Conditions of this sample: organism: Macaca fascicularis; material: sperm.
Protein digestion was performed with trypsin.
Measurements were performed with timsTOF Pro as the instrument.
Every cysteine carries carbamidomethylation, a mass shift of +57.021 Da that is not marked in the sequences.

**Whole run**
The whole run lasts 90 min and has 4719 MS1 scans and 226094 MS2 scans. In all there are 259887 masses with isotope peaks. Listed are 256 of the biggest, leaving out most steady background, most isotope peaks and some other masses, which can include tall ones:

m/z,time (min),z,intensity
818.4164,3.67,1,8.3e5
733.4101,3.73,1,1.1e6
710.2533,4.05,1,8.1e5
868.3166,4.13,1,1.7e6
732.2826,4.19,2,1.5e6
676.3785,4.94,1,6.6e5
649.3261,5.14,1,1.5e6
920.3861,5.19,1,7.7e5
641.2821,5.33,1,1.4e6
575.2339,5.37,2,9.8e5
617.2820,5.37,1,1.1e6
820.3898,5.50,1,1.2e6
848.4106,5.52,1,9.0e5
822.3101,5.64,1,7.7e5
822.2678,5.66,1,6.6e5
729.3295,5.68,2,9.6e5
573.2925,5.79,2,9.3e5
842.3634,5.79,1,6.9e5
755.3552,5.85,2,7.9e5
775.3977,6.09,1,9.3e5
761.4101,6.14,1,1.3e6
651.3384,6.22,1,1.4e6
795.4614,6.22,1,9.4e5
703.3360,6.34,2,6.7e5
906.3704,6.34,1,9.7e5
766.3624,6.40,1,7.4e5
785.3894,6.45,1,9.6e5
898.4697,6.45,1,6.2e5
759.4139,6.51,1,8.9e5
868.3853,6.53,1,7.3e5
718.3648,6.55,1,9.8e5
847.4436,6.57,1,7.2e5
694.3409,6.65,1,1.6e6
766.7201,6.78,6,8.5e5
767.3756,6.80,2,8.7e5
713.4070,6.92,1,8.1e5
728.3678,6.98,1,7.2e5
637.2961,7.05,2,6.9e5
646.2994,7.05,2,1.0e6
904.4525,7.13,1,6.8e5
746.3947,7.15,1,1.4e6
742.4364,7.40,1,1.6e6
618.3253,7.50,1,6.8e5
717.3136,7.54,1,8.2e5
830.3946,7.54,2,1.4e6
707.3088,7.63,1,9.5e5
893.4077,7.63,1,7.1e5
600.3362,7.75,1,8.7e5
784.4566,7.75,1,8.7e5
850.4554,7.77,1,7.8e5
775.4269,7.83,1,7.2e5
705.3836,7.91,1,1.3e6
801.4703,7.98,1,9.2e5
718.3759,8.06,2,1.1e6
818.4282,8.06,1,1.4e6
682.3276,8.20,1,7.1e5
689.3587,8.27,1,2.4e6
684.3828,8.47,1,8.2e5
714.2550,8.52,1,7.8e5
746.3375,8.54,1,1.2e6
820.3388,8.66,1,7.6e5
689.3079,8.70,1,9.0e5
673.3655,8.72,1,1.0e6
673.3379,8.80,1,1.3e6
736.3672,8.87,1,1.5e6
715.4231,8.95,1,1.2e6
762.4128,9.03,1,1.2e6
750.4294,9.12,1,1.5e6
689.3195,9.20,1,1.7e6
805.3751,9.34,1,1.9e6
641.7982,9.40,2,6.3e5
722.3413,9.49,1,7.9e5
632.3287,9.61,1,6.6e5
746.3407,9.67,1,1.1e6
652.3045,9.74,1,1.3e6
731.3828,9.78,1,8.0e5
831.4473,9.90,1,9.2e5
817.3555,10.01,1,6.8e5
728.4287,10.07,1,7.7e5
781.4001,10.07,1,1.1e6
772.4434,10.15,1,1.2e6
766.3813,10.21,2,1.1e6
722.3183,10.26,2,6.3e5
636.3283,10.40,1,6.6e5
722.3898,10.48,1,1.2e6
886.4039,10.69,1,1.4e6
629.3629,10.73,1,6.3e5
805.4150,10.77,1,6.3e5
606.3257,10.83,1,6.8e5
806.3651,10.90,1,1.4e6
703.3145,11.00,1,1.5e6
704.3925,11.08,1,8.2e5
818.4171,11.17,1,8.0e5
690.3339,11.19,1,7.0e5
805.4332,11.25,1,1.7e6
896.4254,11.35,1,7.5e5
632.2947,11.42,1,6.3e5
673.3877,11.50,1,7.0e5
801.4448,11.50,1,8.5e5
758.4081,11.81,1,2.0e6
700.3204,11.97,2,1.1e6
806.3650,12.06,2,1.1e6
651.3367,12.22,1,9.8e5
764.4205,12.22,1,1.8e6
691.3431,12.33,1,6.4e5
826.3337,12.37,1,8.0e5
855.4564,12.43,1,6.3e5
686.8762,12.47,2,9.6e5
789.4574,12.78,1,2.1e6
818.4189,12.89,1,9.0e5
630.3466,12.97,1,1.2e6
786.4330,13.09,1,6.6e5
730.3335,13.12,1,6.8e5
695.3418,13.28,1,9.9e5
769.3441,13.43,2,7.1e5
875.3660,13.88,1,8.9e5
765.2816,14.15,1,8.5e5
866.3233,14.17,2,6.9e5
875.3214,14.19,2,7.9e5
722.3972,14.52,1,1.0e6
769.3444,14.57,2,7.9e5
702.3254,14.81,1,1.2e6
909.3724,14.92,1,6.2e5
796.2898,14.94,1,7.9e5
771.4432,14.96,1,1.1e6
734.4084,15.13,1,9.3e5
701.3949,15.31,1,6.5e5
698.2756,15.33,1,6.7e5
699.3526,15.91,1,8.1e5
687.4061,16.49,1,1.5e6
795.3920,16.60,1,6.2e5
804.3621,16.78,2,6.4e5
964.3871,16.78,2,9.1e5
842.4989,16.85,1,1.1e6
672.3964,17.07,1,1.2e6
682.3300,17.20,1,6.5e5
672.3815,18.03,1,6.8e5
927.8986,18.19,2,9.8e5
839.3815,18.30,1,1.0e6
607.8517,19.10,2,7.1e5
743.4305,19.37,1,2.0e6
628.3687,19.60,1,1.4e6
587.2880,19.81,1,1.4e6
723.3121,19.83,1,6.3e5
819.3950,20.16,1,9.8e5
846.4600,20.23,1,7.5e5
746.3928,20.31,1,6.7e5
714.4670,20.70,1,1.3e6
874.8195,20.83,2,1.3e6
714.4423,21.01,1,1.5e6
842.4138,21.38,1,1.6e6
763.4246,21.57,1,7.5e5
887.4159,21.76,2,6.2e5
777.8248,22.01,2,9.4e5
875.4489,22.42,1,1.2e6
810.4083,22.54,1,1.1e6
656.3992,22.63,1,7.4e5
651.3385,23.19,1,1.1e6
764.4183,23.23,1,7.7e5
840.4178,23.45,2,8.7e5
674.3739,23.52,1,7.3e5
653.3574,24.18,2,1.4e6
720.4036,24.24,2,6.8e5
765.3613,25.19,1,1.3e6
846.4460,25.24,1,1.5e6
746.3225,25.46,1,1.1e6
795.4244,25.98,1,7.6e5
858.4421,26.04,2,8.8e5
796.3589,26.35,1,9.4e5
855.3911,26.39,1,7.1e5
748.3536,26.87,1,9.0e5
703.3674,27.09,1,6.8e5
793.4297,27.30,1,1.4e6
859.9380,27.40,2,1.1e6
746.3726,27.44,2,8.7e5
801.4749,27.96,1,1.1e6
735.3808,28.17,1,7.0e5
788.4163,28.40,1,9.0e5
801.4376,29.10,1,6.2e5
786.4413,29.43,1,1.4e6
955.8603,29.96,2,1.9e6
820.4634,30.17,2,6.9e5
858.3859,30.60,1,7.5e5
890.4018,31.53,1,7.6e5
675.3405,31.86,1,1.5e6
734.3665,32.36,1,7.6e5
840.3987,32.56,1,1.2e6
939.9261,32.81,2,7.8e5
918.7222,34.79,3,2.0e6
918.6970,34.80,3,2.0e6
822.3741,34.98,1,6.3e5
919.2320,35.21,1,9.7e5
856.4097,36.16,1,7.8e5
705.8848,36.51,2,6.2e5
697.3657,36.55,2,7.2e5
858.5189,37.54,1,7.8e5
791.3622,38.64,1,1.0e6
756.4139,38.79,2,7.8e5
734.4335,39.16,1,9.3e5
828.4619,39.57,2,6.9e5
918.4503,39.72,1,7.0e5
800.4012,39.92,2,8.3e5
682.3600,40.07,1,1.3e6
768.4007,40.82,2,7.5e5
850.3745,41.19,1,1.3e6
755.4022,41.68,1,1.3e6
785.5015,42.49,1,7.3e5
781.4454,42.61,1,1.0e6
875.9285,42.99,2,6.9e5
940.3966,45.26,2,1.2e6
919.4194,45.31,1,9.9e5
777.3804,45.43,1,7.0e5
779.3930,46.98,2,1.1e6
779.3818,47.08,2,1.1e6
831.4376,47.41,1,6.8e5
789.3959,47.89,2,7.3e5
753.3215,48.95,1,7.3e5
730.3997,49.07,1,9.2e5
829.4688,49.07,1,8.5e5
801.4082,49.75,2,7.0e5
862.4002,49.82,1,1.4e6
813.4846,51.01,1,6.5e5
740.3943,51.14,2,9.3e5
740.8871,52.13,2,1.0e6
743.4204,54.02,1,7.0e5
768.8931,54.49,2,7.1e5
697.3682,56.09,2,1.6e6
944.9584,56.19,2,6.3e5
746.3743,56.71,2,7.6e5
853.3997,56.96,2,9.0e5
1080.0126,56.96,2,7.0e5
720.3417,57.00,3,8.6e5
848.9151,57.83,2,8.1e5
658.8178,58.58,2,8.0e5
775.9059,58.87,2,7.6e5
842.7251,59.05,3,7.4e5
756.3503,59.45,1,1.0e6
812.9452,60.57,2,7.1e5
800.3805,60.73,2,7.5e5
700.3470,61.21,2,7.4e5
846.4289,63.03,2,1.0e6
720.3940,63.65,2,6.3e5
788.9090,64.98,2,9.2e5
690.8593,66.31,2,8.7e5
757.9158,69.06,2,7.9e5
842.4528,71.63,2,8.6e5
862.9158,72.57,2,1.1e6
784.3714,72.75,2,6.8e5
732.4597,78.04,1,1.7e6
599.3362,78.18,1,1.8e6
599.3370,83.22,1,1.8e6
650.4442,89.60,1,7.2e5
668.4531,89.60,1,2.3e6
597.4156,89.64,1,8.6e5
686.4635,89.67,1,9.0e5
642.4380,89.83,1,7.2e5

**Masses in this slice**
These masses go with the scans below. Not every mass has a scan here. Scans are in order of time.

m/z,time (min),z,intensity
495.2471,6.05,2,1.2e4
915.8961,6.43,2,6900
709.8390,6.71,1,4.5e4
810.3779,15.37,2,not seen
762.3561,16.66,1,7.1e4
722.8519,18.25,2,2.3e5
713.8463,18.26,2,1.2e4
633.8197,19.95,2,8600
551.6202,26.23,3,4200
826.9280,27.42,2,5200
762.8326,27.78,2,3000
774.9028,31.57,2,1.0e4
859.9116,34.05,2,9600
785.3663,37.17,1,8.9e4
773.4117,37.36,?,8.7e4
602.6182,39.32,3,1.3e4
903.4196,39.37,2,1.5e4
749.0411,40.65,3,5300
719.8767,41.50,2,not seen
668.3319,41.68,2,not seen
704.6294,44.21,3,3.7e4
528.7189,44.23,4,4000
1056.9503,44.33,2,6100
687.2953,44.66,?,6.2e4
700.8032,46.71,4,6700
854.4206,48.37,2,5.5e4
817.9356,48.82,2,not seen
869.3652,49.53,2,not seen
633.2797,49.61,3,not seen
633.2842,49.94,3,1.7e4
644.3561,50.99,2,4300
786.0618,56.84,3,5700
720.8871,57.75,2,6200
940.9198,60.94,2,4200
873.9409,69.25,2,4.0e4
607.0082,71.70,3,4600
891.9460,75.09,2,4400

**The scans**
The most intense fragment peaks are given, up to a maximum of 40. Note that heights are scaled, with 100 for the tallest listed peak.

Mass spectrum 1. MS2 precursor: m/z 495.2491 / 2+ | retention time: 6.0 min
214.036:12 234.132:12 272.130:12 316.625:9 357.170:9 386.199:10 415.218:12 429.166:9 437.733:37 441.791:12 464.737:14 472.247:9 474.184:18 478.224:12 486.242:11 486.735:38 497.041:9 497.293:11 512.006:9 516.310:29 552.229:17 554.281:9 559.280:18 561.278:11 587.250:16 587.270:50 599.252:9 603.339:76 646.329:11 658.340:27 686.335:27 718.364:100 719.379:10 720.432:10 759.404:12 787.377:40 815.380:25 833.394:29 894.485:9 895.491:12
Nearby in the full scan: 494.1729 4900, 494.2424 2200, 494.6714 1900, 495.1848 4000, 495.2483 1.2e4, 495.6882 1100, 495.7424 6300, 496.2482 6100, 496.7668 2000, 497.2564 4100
Interpretation: DRDSLVER
Reliability: 99%
Not ruled out: -
Explained peaks: y6 (718.364), y5 (603.339), b5 (587.270), precursor-17(2+) (486.735), y7(2+) (437.733), y4 (516.310), a6 (658.340), b6 (686.335), b7 (815.380), b4 (474.184), b2 (272.130), precursor-18(2+) (486.242), y3-17 (386.199), internal RDSL (472.247)

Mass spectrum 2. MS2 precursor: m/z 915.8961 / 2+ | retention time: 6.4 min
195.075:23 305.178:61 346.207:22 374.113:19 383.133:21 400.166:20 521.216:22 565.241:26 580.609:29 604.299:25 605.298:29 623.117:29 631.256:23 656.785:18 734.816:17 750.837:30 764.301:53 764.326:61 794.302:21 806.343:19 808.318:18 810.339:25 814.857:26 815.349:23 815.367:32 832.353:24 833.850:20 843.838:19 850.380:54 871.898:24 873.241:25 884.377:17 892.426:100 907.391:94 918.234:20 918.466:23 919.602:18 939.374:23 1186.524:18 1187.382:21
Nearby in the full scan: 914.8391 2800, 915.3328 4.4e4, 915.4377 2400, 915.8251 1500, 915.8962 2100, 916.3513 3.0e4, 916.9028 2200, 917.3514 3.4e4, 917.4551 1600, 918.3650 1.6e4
Interpretation: MAQSTQYEKCGGGQSAK
Reliability: 99%
Not ruled out: -
Explained peaks: y9 (892.426), precursor-17(2+) (907.391), y3 (305.178), y8 (764.326), y16(2+) (850.380), y14(2+) (750.837), y15(2+) (814.857), b7 (810.339), y7 (604.299), b8 (939.374), b16-18(2+) (833.850), b4-18 (400.166), y15-17(2+) (806.343), y12(2+) (656.785)

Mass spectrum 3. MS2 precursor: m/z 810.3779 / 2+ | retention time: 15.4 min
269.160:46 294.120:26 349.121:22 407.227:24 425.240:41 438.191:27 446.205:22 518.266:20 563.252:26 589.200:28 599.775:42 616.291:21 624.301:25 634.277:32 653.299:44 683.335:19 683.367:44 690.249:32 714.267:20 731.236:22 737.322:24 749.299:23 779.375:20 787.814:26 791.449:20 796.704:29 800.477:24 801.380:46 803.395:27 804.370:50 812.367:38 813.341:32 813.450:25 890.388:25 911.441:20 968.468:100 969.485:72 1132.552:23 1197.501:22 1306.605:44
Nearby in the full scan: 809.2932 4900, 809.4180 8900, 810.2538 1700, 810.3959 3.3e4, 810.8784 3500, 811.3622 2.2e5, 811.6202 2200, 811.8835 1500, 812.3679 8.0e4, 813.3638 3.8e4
Interpretation: GSGISSYGNNPQDVPK
Reliability: 90%
Not ruled out: -
Explained peaks: y9 (968.468), precursor-18(2+) (801.380), y12(2+) (653.299), y6 (683.367), b7-18 (634.277), y8 (911.441)

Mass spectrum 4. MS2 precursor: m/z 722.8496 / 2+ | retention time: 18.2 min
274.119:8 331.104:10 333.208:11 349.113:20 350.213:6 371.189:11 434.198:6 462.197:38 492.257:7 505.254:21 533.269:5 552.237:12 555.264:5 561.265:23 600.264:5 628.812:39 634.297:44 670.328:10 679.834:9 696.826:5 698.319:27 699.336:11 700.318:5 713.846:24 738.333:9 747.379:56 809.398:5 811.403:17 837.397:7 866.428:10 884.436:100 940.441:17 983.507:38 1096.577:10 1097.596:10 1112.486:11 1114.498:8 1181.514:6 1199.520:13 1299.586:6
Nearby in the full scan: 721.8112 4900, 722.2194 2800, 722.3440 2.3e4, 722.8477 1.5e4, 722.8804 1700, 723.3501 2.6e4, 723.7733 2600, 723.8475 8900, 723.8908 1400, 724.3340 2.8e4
Interpretation: STCLVHIEGDSVK
Reliability: 99%
Not ruled out: -
Explained peaks: y8 (884.436), y7 (747.379), y6 (634.297), y11(2+) (628.812), y9 (983.507), b4 (462.197), b6 (698.319), precursor-18(2+) (713.846), b5 (561.265), y5 (505.254), b3 (349.113), b7 (811.403), b8 (940.441), b11 (1199.520), b10 (1112.486), y3 (333.208), b3-18 (331.104), y10 (1096.577), y12-18(2+) (670.328), y8-18 (866.428), internal CL (274.119), y9(2+) (492.257), a4 (434.198), internal LVH (350.213), b11-18 (1181.514), a5 (533.269), b11(2+) (600.264)

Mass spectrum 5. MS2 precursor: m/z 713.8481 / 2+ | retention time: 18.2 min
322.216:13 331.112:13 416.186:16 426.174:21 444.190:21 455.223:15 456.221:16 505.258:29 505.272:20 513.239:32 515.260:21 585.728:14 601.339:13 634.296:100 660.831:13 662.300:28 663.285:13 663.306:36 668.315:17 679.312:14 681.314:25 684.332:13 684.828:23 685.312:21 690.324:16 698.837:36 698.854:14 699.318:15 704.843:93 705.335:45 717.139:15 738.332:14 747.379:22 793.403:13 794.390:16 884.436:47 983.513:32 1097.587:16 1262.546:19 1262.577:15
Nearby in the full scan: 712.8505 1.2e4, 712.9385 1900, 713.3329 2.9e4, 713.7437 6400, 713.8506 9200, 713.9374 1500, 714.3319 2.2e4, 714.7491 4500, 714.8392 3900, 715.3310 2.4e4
Relative to scan 4, the neutral mass is about 18.00 Da lighter. The peaks in common include that scan's y5, y6, y7, y8 and y9. Shifted by that mass: scan 4's b3 to 331.112, b4 to 444.190, b7 to 793.403.
Interpretation: ST(-h2o)CLVHIEGDSVK
Reliability: 50%
Not ruled out: S(-h2o)TCLVHIEGDSVK (35%)
Explained peaks for the leading candidate: y6 (634.296), precursor-18(2+) (704.843), y8 (884.436), precursor-17(2+) (705.335), y9 (983.513), y5 (505.258), b6-18 (662.300), y7 (747.379), b4-18 (426.174), b4 (444.190), b12-18 (1262.577), b7 (793.403), b3 (331.112)

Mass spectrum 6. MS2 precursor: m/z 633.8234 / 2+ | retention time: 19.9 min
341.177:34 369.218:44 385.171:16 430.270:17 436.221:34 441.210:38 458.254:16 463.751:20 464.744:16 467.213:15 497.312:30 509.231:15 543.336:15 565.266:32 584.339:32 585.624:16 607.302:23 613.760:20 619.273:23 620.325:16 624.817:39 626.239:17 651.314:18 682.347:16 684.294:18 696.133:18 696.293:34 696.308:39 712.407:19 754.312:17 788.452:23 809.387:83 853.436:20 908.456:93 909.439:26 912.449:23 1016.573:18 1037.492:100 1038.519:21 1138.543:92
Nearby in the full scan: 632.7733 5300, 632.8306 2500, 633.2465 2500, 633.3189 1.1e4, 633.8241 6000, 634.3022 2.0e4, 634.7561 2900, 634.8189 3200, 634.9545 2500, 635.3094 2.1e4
Interpretation: KTEVLMENFR
Reliability: 99%
Not ruled out: -
Explained peaks: y8 (1037.492), y7 (908.456), y9 (1138.543), y6 (809.387), y5 (696.308), precursor-18(2+) (624.817), b3-18 (341.177), y3 (436.221), y4 (565.266), b4 (458.254)

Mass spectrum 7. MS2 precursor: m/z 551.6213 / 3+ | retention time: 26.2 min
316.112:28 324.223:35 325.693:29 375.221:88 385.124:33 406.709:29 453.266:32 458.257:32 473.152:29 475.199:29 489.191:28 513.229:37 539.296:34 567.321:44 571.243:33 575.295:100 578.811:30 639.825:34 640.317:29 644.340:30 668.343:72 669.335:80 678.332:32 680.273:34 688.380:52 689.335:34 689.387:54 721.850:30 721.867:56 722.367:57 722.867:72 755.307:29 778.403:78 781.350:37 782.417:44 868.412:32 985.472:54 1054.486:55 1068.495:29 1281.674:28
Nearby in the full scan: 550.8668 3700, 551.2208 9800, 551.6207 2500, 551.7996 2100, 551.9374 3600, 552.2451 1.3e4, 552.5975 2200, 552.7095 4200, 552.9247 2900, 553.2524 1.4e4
Interpretation: PLLEKSHCIAEVEK
Reliability: 99%
Not ruled out: -
Explained peaks: y5 (575.295), y3 (375.221), y13(2+) (778.403), y12(2+) iso2 (722.867), y12(2+) iso1 (722.367), y12(2+) (721.867), y9-18 (1054.486), y8 (985.472), y6 (688.380), b3 (324.223), b11(2+) (639.825), internal SHC (385.124), b4 (453.266), internal LEKS (458.257), b6-18(2+) (325.693)

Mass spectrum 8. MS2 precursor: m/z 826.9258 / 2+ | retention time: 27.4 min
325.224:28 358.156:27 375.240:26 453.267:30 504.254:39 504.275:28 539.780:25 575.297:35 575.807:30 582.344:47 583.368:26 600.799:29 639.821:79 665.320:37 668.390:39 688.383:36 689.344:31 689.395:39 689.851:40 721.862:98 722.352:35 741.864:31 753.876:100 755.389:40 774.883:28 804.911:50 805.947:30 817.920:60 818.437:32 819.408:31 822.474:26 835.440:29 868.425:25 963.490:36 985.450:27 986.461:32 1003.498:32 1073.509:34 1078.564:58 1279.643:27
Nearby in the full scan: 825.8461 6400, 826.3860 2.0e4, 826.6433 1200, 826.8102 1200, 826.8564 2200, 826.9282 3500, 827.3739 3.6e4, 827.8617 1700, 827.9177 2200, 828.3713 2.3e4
The same neutral mass as scan 7, at another charge. Shared peaks include scan 7's b4, b11(2+), y5, y6 and y12(2+).
Interpretation: PLLEKSHCIAEVEK
Reliability: 99%
Not ruled out: -
Explained peaks: b13(2+) (753.876), y12(2+) (721.862), b11(2+) (639.821), precursor-18(2+) (817.920), b9 (1078.564), b6 (668.390), y11(2+) (665.320), y6 (688.383), y5 (575.297), b4 (453.267), y10(2+) (600.799), internal EVE (358.156), b9(2+) (539.780)

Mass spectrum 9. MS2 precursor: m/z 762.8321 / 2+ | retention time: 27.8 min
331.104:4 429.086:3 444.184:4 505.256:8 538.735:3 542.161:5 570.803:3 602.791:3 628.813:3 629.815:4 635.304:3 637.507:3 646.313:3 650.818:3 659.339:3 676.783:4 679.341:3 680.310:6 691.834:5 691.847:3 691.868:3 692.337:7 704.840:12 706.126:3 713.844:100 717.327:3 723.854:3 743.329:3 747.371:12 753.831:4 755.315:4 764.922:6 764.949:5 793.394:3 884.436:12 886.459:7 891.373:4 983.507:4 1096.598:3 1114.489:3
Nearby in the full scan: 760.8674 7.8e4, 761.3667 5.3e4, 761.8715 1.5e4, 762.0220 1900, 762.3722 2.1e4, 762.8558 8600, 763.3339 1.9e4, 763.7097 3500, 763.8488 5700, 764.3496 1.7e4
Relative to scan 4, this peptide measures about 79.96 Da heavier. The peaks in common include that scan's y5, y7, y8, y9, y10 and y11(2+). Moved by the same mass: that scan's b3 to 429.086, b4 to 542.161, b7 to 891.373.
Interpretation: S(ph)TCLVHIEGDSVK
Reliability: 95%
Not ruled out: -
Explained peaks: precursor-98(2+) (713.844), y8 (884.436), y7 (747.371), y5 (505.256), b6-98 (680.310), b4 (542.161), b7 (891.373), precursor-18(2+) (753.831), b4-98 (444.184), y9 (983.507), b3-98 (331.104), y11(2+) (628.813), b7-98 (793.394), y12(2+) (679.341), b3 (429.086), y10 (1096.598)

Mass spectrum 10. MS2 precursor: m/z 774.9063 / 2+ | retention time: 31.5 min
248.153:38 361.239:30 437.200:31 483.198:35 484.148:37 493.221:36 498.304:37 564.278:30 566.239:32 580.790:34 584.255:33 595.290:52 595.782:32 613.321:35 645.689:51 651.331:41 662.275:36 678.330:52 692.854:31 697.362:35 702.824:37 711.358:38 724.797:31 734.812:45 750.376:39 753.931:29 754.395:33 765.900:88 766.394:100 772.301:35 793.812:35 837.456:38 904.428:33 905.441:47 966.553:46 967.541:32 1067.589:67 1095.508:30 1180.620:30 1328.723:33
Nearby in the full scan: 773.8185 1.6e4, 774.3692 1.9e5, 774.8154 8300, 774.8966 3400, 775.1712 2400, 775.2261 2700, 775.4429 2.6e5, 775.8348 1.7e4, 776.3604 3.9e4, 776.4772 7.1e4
Interpretation: QIE(-h2o)ETLAHFHLTK
Reliability: 20%
Not ruled out: QIEE(-h2o)TLAHFHLTK (20%); none of these (60%)
Explained peaks for the leading candidate: precursor-17(2+) (766.394), precursor-18(2+) (765.900), y9 (1067.589), b6-18 (678.330), y8 (966.553), b11(2+) (651.331), b7-17 (750.376), y4 (498.304), b5-17 (566.239), b12-18(2+) (692.854), y3 (361.239)

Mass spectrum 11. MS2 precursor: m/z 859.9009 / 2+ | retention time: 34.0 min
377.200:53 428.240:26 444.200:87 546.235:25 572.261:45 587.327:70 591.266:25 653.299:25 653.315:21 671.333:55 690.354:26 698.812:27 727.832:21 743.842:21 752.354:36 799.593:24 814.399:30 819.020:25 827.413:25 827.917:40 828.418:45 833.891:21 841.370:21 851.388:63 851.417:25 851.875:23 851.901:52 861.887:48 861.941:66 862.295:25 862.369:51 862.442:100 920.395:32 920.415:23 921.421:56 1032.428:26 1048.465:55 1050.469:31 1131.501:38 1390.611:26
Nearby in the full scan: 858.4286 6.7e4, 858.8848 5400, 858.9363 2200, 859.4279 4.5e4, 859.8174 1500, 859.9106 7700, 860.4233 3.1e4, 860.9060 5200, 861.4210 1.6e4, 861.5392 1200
Interpretation: SQLN(deam)QVQDDLAETEK
Reliability: 90%
Not ruled out: SQLNQ(deam)VQDDLAETEK (5%)
Explained peaks for the leading candidate: b4 (444.200), precursor-17(2+) (851.388), b6 (671.333), y9 (1048.465), y3 (377.200), b5 (572.261), y13(2+) (752.354), y12 (1390.611), y6 (690.354), y8 (920.415), b6-18 (653.315), y13-17(2+) (743.842)

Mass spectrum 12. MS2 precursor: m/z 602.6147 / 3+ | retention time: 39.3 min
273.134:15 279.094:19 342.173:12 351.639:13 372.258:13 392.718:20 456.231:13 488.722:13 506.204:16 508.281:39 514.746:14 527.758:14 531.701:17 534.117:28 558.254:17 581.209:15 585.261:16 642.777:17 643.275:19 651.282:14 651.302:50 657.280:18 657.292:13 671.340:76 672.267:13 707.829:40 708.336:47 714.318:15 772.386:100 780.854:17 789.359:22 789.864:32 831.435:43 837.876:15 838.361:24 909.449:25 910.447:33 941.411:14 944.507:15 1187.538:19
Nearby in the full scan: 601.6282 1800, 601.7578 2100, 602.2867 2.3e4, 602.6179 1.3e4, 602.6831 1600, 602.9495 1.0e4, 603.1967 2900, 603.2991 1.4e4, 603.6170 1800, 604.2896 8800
Interpretation: IDYLNDYHTYAVYR
Reliability: 99%
Not ruled out: -
Explained peaks: y6 (772.386), y5 (671.340), y11(2+) iso1 (708.336), y11(2+) (707.829), y4 (508.281), y12(2+) iso1 (789.864), y7 (909.449), y13-17(2+) (838.361), y12(2+) (789.359), internal DY (279.094), y9 (1187.538), y10-17(2+) iso1 (643.275), y12-17(2+) (780.854), y10-17(2+) (642.777), y9-18(2+) (585.261), y13-18(2+) (837.876), y8-18(2+) (527.758), y10(2+) (651.282)

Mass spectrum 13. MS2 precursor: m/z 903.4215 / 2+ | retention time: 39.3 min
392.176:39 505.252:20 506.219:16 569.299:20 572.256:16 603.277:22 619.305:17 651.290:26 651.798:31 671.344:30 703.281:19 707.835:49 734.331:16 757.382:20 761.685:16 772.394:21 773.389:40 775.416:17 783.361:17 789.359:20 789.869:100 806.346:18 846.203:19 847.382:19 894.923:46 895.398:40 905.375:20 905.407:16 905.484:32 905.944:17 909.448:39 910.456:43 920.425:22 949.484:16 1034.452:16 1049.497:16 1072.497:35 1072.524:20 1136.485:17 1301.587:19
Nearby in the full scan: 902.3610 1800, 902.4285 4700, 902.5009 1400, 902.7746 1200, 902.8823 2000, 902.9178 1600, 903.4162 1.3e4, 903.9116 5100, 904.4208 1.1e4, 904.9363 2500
Same neutral mass as scan 12, at another charge and at about the same time. Shared peaks include scan 12's y5, y6, y7, y10(2+), y11(2+) and y12(2+).
Interpretation: IDYLNDYHTYAVYR
Reliability: 99%
Not ruled out: -
Explained peaks: y11(2+) (707.835), precursor-17(2+) (894.923), y7 iso1 (910.456), y7 (909.448), b3 (392.176), y10(2+) iso1 (651.798), y5 (671.344), y10(2+) (651.290), y6 (772.394), y8 (1072.524), y12(2+) (789.359), b4 (505.252), y10 (1301.587), b5 (619.305), b6 (734.331), internal DYLN (506.219), b8 (1034.452)

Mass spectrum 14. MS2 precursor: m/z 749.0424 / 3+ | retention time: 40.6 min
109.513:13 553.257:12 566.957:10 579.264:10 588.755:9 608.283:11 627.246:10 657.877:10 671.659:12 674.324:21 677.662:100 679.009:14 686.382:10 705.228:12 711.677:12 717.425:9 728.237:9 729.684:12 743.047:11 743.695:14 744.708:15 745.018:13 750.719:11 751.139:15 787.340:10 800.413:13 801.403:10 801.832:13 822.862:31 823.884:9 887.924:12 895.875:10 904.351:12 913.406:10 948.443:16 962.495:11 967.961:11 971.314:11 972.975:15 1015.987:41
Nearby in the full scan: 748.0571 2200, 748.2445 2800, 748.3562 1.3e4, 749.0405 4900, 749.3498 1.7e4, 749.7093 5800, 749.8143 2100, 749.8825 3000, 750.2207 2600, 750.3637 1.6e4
Interpretation: LTPGLTHTMEQHVDPEALQK
Reliability: 60%
Not ruled out: none of these (40%)
Explained peaks: y18(2+) (1015.987), y7 (800.413), precursor-18(3+) (743.047)

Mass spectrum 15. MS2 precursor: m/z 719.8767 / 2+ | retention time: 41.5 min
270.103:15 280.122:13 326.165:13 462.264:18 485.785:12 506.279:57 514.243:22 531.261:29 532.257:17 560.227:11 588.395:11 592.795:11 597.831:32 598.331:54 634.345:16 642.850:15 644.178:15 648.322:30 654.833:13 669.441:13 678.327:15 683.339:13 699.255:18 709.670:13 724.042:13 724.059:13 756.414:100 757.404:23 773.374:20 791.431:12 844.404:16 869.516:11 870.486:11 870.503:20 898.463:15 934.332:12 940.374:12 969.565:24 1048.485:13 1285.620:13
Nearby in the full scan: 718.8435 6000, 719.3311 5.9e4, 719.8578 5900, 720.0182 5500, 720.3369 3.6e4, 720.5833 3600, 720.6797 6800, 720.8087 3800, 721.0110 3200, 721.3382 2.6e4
Interpretation: (ac)-MAPEVLPKPQMR
Reliability: 90%
Not ruled out: -
Explained peaks: y6 (756.414), y10(2+) (597.831), y4 (531.261), y4-17 (514.243), b6 (683.339)

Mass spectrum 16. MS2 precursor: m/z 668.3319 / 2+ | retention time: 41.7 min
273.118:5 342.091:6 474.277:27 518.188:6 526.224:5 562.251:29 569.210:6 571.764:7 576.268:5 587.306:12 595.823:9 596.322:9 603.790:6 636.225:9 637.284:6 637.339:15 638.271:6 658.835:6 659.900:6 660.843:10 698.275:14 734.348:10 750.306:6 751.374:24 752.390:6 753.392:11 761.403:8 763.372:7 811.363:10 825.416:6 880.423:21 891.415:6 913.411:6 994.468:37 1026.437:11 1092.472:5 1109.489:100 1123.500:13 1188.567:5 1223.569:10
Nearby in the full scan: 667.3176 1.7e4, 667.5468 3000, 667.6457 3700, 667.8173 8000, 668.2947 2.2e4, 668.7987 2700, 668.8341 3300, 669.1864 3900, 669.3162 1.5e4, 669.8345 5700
Interpretation: LIDNENYWLR
Reliability: 99%
Not ruled out: -
Explained peaks: y8 (1109.489), y7 (994.468), y3 (474.277), y5 (751.374), y6 (880.423), y4 (637.339), y5-17 (734.348), y8-17 (1092.472)

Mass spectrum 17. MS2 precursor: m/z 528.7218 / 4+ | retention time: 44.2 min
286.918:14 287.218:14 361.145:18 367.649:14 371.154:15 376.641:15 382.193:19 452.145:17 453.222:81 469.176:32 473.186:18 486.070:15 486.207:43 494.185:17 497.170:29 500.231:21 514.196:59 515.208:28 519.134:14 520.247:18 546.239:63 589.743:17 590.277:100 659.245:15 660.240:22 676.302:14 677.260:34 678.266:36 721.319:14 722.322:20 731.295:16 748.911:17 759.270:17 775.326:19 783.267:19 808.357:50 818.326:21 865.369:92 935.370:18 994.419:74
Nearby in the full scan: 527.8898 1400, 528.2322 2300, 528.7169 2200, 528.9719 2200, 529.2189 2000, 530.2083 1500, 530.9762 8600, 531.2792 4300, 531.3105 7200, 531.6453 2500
Interpretation: DNFHYWASPEGSMHFMR
Reliability: 99%
Not ruled out: -
Explained peaks: y4 (590.277), y7 (865.369), y3 (453.222), y8 (994.419), y9(2+) (546.239), b4 (514.196), y6 (808.357), a4 (486.207), b5 (677.260), b4-17 (497.170), b5-17 (660.240), y10(2+) (589.743), b5-18 (659.245), internal SPEG (371.154), y5 (721.319)

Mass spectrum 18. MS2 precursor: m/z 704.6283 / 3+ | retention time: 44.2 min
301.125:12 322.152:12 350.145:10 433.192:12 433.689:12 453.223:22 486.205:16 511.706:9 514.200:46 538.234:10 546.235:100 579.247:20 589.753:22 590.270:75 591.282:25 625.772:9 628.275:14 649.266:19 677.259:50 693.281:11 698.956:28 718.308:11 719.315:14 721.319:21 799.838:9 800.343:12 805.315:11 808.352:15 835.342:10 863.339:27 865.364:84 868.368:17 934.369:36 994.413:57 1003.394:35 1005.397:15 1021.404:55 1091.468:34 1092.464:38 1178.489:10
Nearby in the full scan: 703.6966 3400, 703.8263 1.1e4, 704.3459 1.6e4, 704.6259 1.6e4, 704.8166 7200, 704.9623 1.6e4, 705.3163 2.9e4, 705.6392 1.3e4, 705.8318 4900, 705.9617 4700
Same neutral mass as scan 17, in a different charge state and at about the same time. The peaks in common include scan 17's b5, y3, y5, y6, y7, y8, y9(2+) and y10(2+).
Interpretation: DNFHYWASPEGSMHFMR
Reliability: 99%
Not ruled out: -
Explained peaks: y9(2+) (546.235), y7 (865.364), y8 (994.413), b8 (1021.404), b5 (677.259), b4 (514.200), y9 iso1 (1092.464), b7 (934.369), b8-18 (1003.394), y9 (1091.468), precursor-17(3+) (698.956), b6 (863.339), y3 (453.223), y10(2+) (589.753), y5 (721.319), y14(3+) (579.247), a5 (649.266), y14(2+) (868.368), a4 (486.205), y6 (808.352), internal YW-28 (322.152), internal HY (301.125), y13(2+) iso1 (800.343), y7(2+) (433.192), y12(2+) (718.308), a6 (835.342), internal YW (350.145), y10 (1178.489), y13(2+) (799.838)

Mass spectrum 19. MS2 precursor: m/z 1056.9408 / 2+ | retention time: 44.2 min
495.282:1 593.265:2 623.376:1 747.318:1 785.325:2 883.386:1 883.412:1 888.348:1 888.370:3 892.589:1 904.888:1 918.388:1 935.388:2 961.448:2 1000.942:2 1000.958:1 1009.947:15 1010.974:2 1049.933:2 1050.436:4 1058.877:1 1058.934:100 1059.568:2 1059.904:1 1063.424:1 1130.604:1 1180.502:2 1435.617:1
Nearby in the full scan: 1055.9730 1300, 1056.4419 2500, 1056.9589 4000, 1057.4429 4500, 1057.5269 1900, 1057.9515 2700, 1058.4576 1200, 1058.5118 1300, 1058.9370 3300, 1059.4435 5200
Interpretation: DNFHYWASPEGSMHFMR via the M+1 peak
Reliability: 60%
Not ruled out: none of these (40%)
Explained peaks: y12 (1435.617)

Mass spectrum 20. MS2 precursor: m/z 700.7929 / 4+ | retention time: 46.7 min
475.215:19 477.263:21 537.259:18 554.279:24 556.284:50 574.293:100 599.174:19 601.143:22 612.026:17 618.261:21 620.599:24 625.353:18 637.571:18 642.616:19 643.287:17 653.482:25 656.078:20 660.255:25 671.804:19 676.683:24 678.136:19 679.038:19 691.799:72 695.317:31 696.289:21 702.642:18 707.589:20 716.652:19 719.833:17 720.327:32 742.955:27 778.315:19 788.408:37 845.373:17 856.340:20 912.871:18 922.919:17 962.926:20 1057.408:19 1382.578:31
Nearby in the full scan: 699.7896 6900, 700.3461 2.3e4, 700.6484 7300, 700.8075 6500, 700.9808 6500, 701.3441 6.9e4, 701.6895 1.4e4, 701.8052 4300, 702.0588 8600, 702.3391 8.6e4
Interpretation: GGSKPFPCEEDDVFCGMLHCSGVSK
Reliability: 90%
Not ruled out: -
Explained peaks: b6 (574.293), y12(2+) (691.799), b6-18 (556.284), y12 (1382.578), y19(3+) (742.955), b12(2+) (660.255), y11(2+) (618.261), precursor-18(4+) (696.289), y5 (477.263), b23(3+) (856.340)

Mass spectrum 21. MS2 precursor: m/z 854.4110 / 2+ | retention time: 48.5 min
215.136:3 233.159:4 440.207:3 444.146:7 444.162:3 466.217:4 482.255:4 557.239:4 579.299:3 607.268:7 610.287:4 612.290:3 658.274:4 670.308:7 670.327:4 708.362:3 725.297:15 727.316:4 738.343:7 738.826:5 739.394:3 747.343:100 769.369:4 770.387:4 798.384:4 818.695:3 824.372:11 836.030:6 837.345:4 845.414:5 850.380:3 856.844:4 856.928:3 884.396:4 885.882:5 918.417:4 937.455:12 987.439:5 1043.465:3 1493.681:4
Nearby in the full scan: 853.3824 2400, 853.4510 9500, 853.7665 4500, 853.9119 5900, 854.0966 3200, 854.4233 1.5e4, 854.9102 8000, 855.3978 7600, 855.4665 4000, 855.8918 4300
Interpretation: TIPADCIIVDSDNFK
Reliability: 90%
Not ruled out: -
Explained peaks: y13(2+) (747.343), y6 (725.297), y8 (937.455), y7 (824.372), y13-18(2+) (738.343), y13-17(2+) (738.826), precursor-18(2+) (845.414), y13 (1493.681), y5 (610.287), b6 (658.274), b2 (215.136)

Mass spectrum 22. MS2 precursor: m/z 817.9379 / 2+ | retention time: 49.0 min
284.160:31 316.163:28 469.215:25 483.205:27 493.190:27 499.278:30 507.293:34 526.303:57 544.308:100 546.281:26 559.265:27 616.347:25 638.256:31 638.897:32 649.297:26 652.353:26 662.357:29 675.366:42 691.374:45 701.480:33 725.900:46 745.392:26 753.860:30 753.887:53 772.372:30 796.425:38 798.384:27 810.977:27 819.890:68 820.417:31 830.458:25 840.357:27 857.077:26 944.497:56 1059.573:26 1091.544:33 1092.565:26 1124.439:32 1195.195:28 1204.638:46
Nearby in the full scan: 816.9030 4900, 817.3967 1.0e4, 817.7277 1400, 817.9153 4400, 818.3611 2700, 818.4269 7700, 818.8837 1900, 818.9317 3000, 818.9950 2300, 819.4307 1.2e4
Interpretation: PSVFLFKPSDEQLK
Reliability: 70%
Not ruled out: none of these (30%)
Explained peaks: b5 (544.308), b5-18 (526.303), y8 (944.497), y12(2+) (725.900), y10 (1204.638), b6 (691.374), internal VFLF (507.293), y9 (1091.544), b3 (284.160), y4-18 (499.278), y7-18 (798.384), y9(2+) (546.281)

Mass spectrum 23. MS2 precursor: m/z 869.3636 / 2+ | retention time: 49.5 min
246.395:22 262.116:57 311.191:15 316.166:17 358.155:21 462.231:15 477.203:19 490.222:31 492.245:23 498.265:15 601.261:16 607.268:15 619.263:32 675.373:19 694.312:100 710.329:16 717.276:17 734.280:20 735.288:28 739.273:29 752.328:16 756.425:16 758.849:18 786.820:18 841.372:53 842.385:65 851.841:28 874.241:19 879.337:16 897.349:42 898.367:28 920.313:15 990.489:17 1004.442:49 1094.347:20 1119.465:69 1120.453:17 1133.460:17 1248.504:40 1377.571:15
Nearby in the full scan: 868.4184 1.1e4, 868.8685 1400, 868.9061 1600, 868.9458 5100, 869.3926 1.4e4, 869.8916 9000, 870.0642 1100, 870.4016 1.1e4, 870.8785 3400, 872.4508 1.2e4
Interpretation: FNVEEDYFSDYGPR
Reliability: 99%
Not ruled out: -
Explained peaks: y6 (694.312), y9 (1119.465), b2 (262.116), y7 (841.372), y8 (1004.442), b7 (897.349), y10 (1248.504), b5 (619.263), b4 (490.222), y4 (492.245), internal VEE (358.155), b6 (734.280), y13-18(2+) (786.820), b6-17 (717.276), b7-18 (879.337), b5-18 (601.261), y11 (1377.571), a4 (462.231), y5 (607.268)

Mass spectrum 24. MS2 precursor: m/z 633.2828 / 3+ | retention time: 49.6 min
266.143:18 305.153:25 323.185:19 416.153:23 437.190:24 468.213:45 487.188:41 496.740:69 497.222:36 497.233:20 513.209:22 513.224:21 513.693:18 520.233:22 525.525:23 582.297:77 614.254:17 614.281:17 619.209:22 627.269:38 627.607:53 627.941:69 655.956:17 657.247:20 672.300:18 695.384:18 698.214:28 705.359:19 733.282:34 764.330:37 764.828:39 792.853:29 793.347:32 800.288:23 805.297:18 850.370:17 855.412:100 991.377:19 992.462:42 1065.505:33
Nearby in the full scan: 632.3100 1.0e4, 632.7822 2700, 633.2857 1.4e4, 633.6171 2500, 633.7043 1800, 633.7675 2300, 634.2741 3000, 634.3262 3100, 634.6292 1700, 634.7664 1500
Interpretation: QGAGGWDYAHCLPYFR
Reliability: 90%
Not ruled out: -
Explained peaks: y6 (855.412), y4 (582.297), y7(2+) (496.740), precursor-17(3+) iso1 (627.941), precursor-17(3+) (627.607), y7 (992.462), internal DYAH (487.188), y12(2+) (792.853), internal GGWD (416.153), b10-18(2+) (513.209), y5 (695.384)

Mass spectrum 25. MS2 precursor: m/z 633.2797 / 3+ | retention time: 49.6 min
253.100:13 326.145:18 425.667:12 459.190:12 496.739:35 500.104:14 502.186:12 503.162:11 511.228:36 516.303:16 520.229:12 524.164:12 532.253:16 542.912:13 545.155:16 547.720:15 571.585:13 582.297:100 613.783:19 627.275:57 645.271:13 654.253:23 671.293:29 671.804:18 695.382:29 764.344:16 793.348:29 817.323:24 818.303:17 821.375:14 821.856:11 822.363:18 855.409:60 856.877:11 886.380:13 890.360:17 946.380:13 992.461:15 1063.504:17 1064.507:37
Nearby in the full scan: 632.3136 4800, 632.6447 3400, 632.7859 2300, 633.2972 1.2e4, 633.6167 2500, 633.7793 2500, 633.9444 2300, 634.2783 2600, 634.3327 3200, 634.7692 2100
Same precursor as scan 24 and at about the same time. The peaks in common include that scan's y4, y5, y6, y7 and y7(2+).
Interpretation: QGAGGWDYAHCLPYFR
Reliability: 99%
Not ruled out: -
Explained peaks: y4 (582.297), y6 (855.409), precursor-18(3+) (627.275), y7(2+) (496.739), y10(2+) (671.293), y5 (695.382), b8-18 (817.323), b7-18 (654.253), y9(2+) (613.783), b8-17 (818.303), y8 (1063.504), y11(2+) (764.344), y8(2+) (532.253), y7 (992.461), y13(2+) (821.375), y14(3+) (571.585), y14(2+) (856.877)

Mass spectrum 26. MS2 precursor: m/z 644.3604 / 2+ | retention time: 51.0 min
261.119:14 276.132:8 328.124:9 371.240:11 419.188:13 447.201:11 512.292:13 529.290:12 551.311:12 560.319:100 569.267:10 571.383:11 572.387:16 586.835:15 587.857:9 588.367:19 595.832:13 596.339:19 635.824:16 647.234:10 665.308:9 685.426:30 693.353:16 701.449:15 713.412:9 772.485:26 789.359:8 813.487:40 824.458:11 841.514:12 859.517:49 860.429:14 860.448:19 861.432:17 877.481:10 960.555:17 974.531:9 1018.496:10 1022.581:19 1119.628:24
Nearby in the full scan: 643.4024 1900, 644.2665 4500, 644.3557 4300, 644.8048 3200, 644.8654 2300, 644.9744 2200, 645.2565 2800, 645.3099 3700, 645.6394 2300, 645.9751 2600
Interpretation: PAPYSAIKEAIK
Reliability: 99%
Not ruled out: -
Explained peaks: y10(2+) (560.319), y8 (859.517), y7 (772.485), y10 (1119.628), y5 (588.367), y9 (1022.581), y11(2+) iso1 (596.339), y11-18(2+) (586.835), y6 (701.449), internal PY (261.119), y11(2+) (595.832), internal APYS (419.188), y8-18 (841.514), y10-18(2+) (551.311), b6-18 (569.267)

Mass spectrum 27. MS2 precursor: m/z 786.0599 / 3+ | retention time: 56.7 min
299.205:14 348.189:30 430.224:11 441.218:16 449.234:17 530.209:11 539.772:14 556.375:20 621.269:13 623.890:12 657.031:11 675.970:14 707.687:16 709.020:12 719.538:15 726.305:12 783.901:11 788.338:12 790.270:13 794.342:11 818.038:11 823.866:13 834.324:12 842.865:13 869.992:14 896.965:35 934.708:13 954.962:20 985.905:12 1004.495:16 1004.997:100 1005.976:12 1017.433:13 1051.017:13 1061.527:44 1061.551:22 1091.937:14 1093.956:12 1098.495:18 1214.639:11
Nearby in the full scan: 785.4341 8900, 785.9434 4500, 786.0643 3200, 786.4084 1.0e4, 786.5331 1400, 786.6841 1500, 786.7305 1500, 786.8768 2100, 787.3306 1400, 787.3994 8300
Interpretation: AYITDGGLN(deam)HVWDQETPVVLK
Reliability: 45%
Not ruled out: none of these (55%)
Explained peaks: y18(2+) (1004.997), y16(2+) (896.965), b3 (348.189), y19(2+) (1061.551), b4 (449.234), y10 (1214.639)

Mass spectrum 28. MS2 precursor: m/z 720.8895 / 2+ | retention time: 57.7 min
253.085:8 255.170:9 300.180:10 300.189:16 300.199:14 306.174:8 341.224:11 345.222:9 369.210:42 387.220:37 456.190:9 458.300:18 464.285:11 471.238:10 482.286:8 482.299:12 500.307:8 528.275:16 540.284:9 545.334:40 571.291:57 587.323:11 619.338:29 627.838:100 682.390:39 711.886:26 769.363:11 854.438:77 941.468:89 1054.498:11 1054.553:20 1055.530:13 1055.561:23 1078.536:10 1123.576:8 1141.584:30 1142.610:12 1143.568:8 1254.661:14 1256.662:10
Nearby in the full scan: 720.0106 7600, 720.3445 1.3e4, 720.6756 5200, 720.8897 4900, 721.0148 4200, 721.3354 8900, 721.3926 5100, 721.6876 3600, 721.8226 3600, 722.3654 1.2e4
Interpretation: SVISLSGDHSIIGR
Reliability: 99%
Not ruled out: -
Explained peaks: y12(2+) (627.838), y9 (941.468), y8 (854.438), y11(2+) (571.291), b4-18 (369.210), y5 (545.334), y6 (682.390), b4 (387.220), y11 (1141.584), precursor-18(2+) (711.886), y10 iso1 (1055.561), y10 (1054.553), y4 (458.300), b3 (300.189), y12 (1254.661), y9(2+) (471.238), b11-18 (1078.536), y3 (345.222), b5-18 (482.286), b5 (500.307), y11-18 (1123.576)

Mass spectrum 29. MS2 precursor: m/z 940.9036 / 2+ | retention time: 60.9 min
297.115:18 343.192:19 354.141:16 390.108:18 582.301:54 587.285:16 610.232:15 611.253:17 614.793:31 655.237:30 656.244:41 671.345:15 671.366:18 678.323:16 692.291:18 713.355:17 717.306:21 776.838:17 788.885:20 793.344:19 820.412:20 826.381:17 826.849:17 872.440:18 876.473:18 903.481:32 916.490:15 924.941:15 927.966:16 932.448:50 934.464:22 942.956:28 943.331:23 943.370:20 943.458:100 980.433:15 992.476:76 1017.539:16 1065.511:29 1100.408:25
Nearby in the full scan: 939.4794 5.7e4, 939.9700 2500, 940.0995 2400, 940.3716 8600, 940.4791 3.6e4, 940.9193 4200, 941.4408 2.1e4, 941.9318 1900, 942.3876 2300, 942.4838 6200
Interpretation: (pyro)-QGAGGWDYAHCLPYFR
Reliability: 90%
Not ruled out: -
Explained peaks: y7 (992.476), y4 (582.301), b7 (655.237), b4 (297.115), b5 (354.141)

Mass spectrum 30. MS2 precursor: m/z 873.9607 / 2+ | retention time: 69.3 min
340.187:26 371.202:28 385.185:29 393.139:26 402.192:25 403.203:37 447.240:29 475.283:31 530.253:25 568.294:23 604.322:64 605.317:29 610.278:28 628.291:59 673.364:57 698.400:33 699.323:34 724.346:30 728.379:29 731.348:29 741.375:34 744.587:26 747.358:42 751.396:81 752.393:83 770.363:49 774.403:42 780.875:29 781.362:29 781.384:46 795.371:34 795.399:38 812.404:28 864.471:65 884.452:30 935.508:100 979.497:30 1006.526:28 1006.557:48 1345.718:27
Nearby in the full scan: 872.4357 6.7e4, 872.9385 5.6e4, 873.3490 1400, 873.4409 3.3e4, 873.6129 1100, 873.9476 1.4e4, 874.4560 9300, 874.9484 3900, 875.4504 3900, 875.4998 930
Interpretation: ISSNPELAAIFESIQK
Reliability: 99%
Not ruled out: -
Explained peaks: y8 (935.508), y6 (751.396), y7 (864.471), y5 (604.322), b6 (628.291), y12(2+) (673.364), y9 (1006.557), b8-17 (795.371), b7 (741.375), y4 (475.283), b7-17 (724.346), b10-17 (979.497), b6-18 (610.278), b8 (812.404), y12 (1345.718), b4 (402.192)

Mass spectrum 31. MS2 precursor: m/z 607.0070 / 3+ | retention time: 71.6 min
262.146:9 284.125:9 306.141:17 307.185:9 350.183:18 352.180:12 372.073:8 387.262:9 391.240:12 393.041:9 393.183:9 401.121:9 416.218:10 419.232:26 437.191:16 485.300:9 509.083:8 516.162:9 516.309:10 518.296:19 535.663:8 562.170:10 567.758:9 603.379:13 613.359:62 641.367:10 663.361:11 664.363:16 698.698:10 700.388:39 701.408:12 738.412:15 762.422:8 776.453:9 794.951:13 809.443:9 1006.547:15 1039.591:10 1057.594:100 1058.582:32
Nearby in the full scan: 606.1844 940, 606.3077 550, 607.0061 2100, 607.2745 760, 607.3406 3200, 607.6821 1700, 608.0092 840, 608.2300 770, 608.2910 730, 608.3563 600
Interpretation: MVLPAHLPFLSPEVLR
Reliability: 90%
Not ruled out: -
Explained peaks: y9 (1057.594), y5 (613.359), y6 (700.388), internal LPAH (419.232), b9 (1006.547), y13(2+) (738.412), y14(2+) (794.951), y9-18 (1039.591), y4 (516.309), y5(2+) (307.185), y3 (387.262), b7 (762.422)

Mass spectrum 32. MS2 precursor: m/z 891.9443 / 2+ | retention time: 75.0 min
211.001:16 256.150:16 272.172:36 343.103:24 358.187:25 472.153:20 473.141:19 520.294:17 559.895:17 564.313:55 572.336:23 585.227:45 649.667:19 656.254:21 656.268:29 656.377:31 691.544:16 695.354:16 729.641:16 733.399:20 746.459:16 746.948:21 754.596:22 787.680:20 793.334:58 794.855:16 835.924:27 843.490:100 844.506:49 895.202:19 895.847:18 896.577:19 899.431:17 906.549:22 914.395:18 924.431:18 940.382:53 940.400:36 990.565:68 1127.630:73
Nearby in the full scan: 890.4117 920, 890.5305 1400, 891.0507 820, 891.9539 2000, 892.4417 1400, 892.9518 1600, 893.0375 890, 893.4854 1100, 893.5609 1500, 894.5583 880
Interpretation: CAQ(-nh3)ELAHFPYIVVPR
Reliability: 75%
Not ruled out: none of these (25%)
Explained peaks: y9 (1127.630), y8 (990.565), b7 (793.334), y9(2+) (564.313), b5 (585.227), y2 (272.172), b8 (940.400), y11(2+) (656.377), b6 (656.268), b3 (343.103), b4 (472.153), y6 (746.459)

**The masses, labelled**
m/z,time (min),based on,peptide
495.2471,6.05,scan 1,DRDSLVER
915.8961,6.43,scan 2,MAQSTQYEKCGGGQSAK
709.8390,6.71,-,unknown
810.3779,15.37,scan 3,GSGISSYGNNPQDVPK
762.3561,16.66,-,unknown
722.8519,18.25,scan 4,STCLVHIEGDSVK
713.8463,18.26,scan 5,ST(-h2o)CLVHIEGDSVK (site uncertain)
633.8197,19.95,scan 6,KTEVLMENFR
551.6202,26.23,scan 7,PLLEKSHCIAEVEK
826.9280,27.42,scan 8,PLLEKSHCIAEVEK
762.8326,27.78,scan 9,S(ph)TCLVHIEGDSVK
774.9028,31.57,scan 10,QIE(-h2o)ETLAHFHLTK (only a guess)
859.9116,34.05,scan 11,SQLN(deam)QVQDDLAETEK (site uncertain)
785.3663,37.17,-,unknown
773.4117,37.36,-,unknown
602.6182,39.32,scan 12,IDYLNDYHTYAVYR
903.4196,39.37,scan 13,IDYLNDYHTYAVYR
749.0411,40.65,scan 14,LTPGLTHTMEQHVDPEALQK (uncertain)
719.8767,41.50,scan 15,(ac)-MAPEVLPKPQMR
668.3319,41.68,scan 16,LIDNENYWLR
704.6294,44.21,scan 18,DNFHYWASPEGSMHFMR
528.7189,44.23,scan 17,DNFHYWASPEGSMHFMR
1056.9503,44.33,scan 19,DNFHYWASPEGSMHFMR via the M+1 peak (uncertain)
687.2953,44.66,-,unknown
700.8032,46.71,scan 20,GGSKPFPCEEDDVFCGMLHCSGVSK
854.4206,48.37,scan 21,TIPADCIIVDSDNFK
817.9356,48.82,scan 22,PSVFLFKPSDEQLK (uncertain)
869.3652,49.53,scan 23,FNVEEDYFSDYGPR
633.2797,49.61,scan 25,QGAGGWDYAHCLPYFR
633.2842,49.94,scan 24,QGAGGWDYAHCLPYFR
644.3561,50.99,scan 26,PAPYSAIKEAIK
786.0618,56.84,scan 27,AYITDGGLN(deam)HVWDQETPVVLK (only a guess)
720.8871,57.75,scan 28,SVISLSGDHSIIGR
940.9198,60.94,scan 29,(pyro)-QGAGGWDYAHCLPYFR
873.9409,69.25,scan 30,ISSNPELAAIFESIQK
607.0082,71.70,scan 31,MVLPAHLPFLSPEVLR
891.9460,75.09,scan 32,CAQ(-nh3)ELAHFPYIVVPR (uncertain)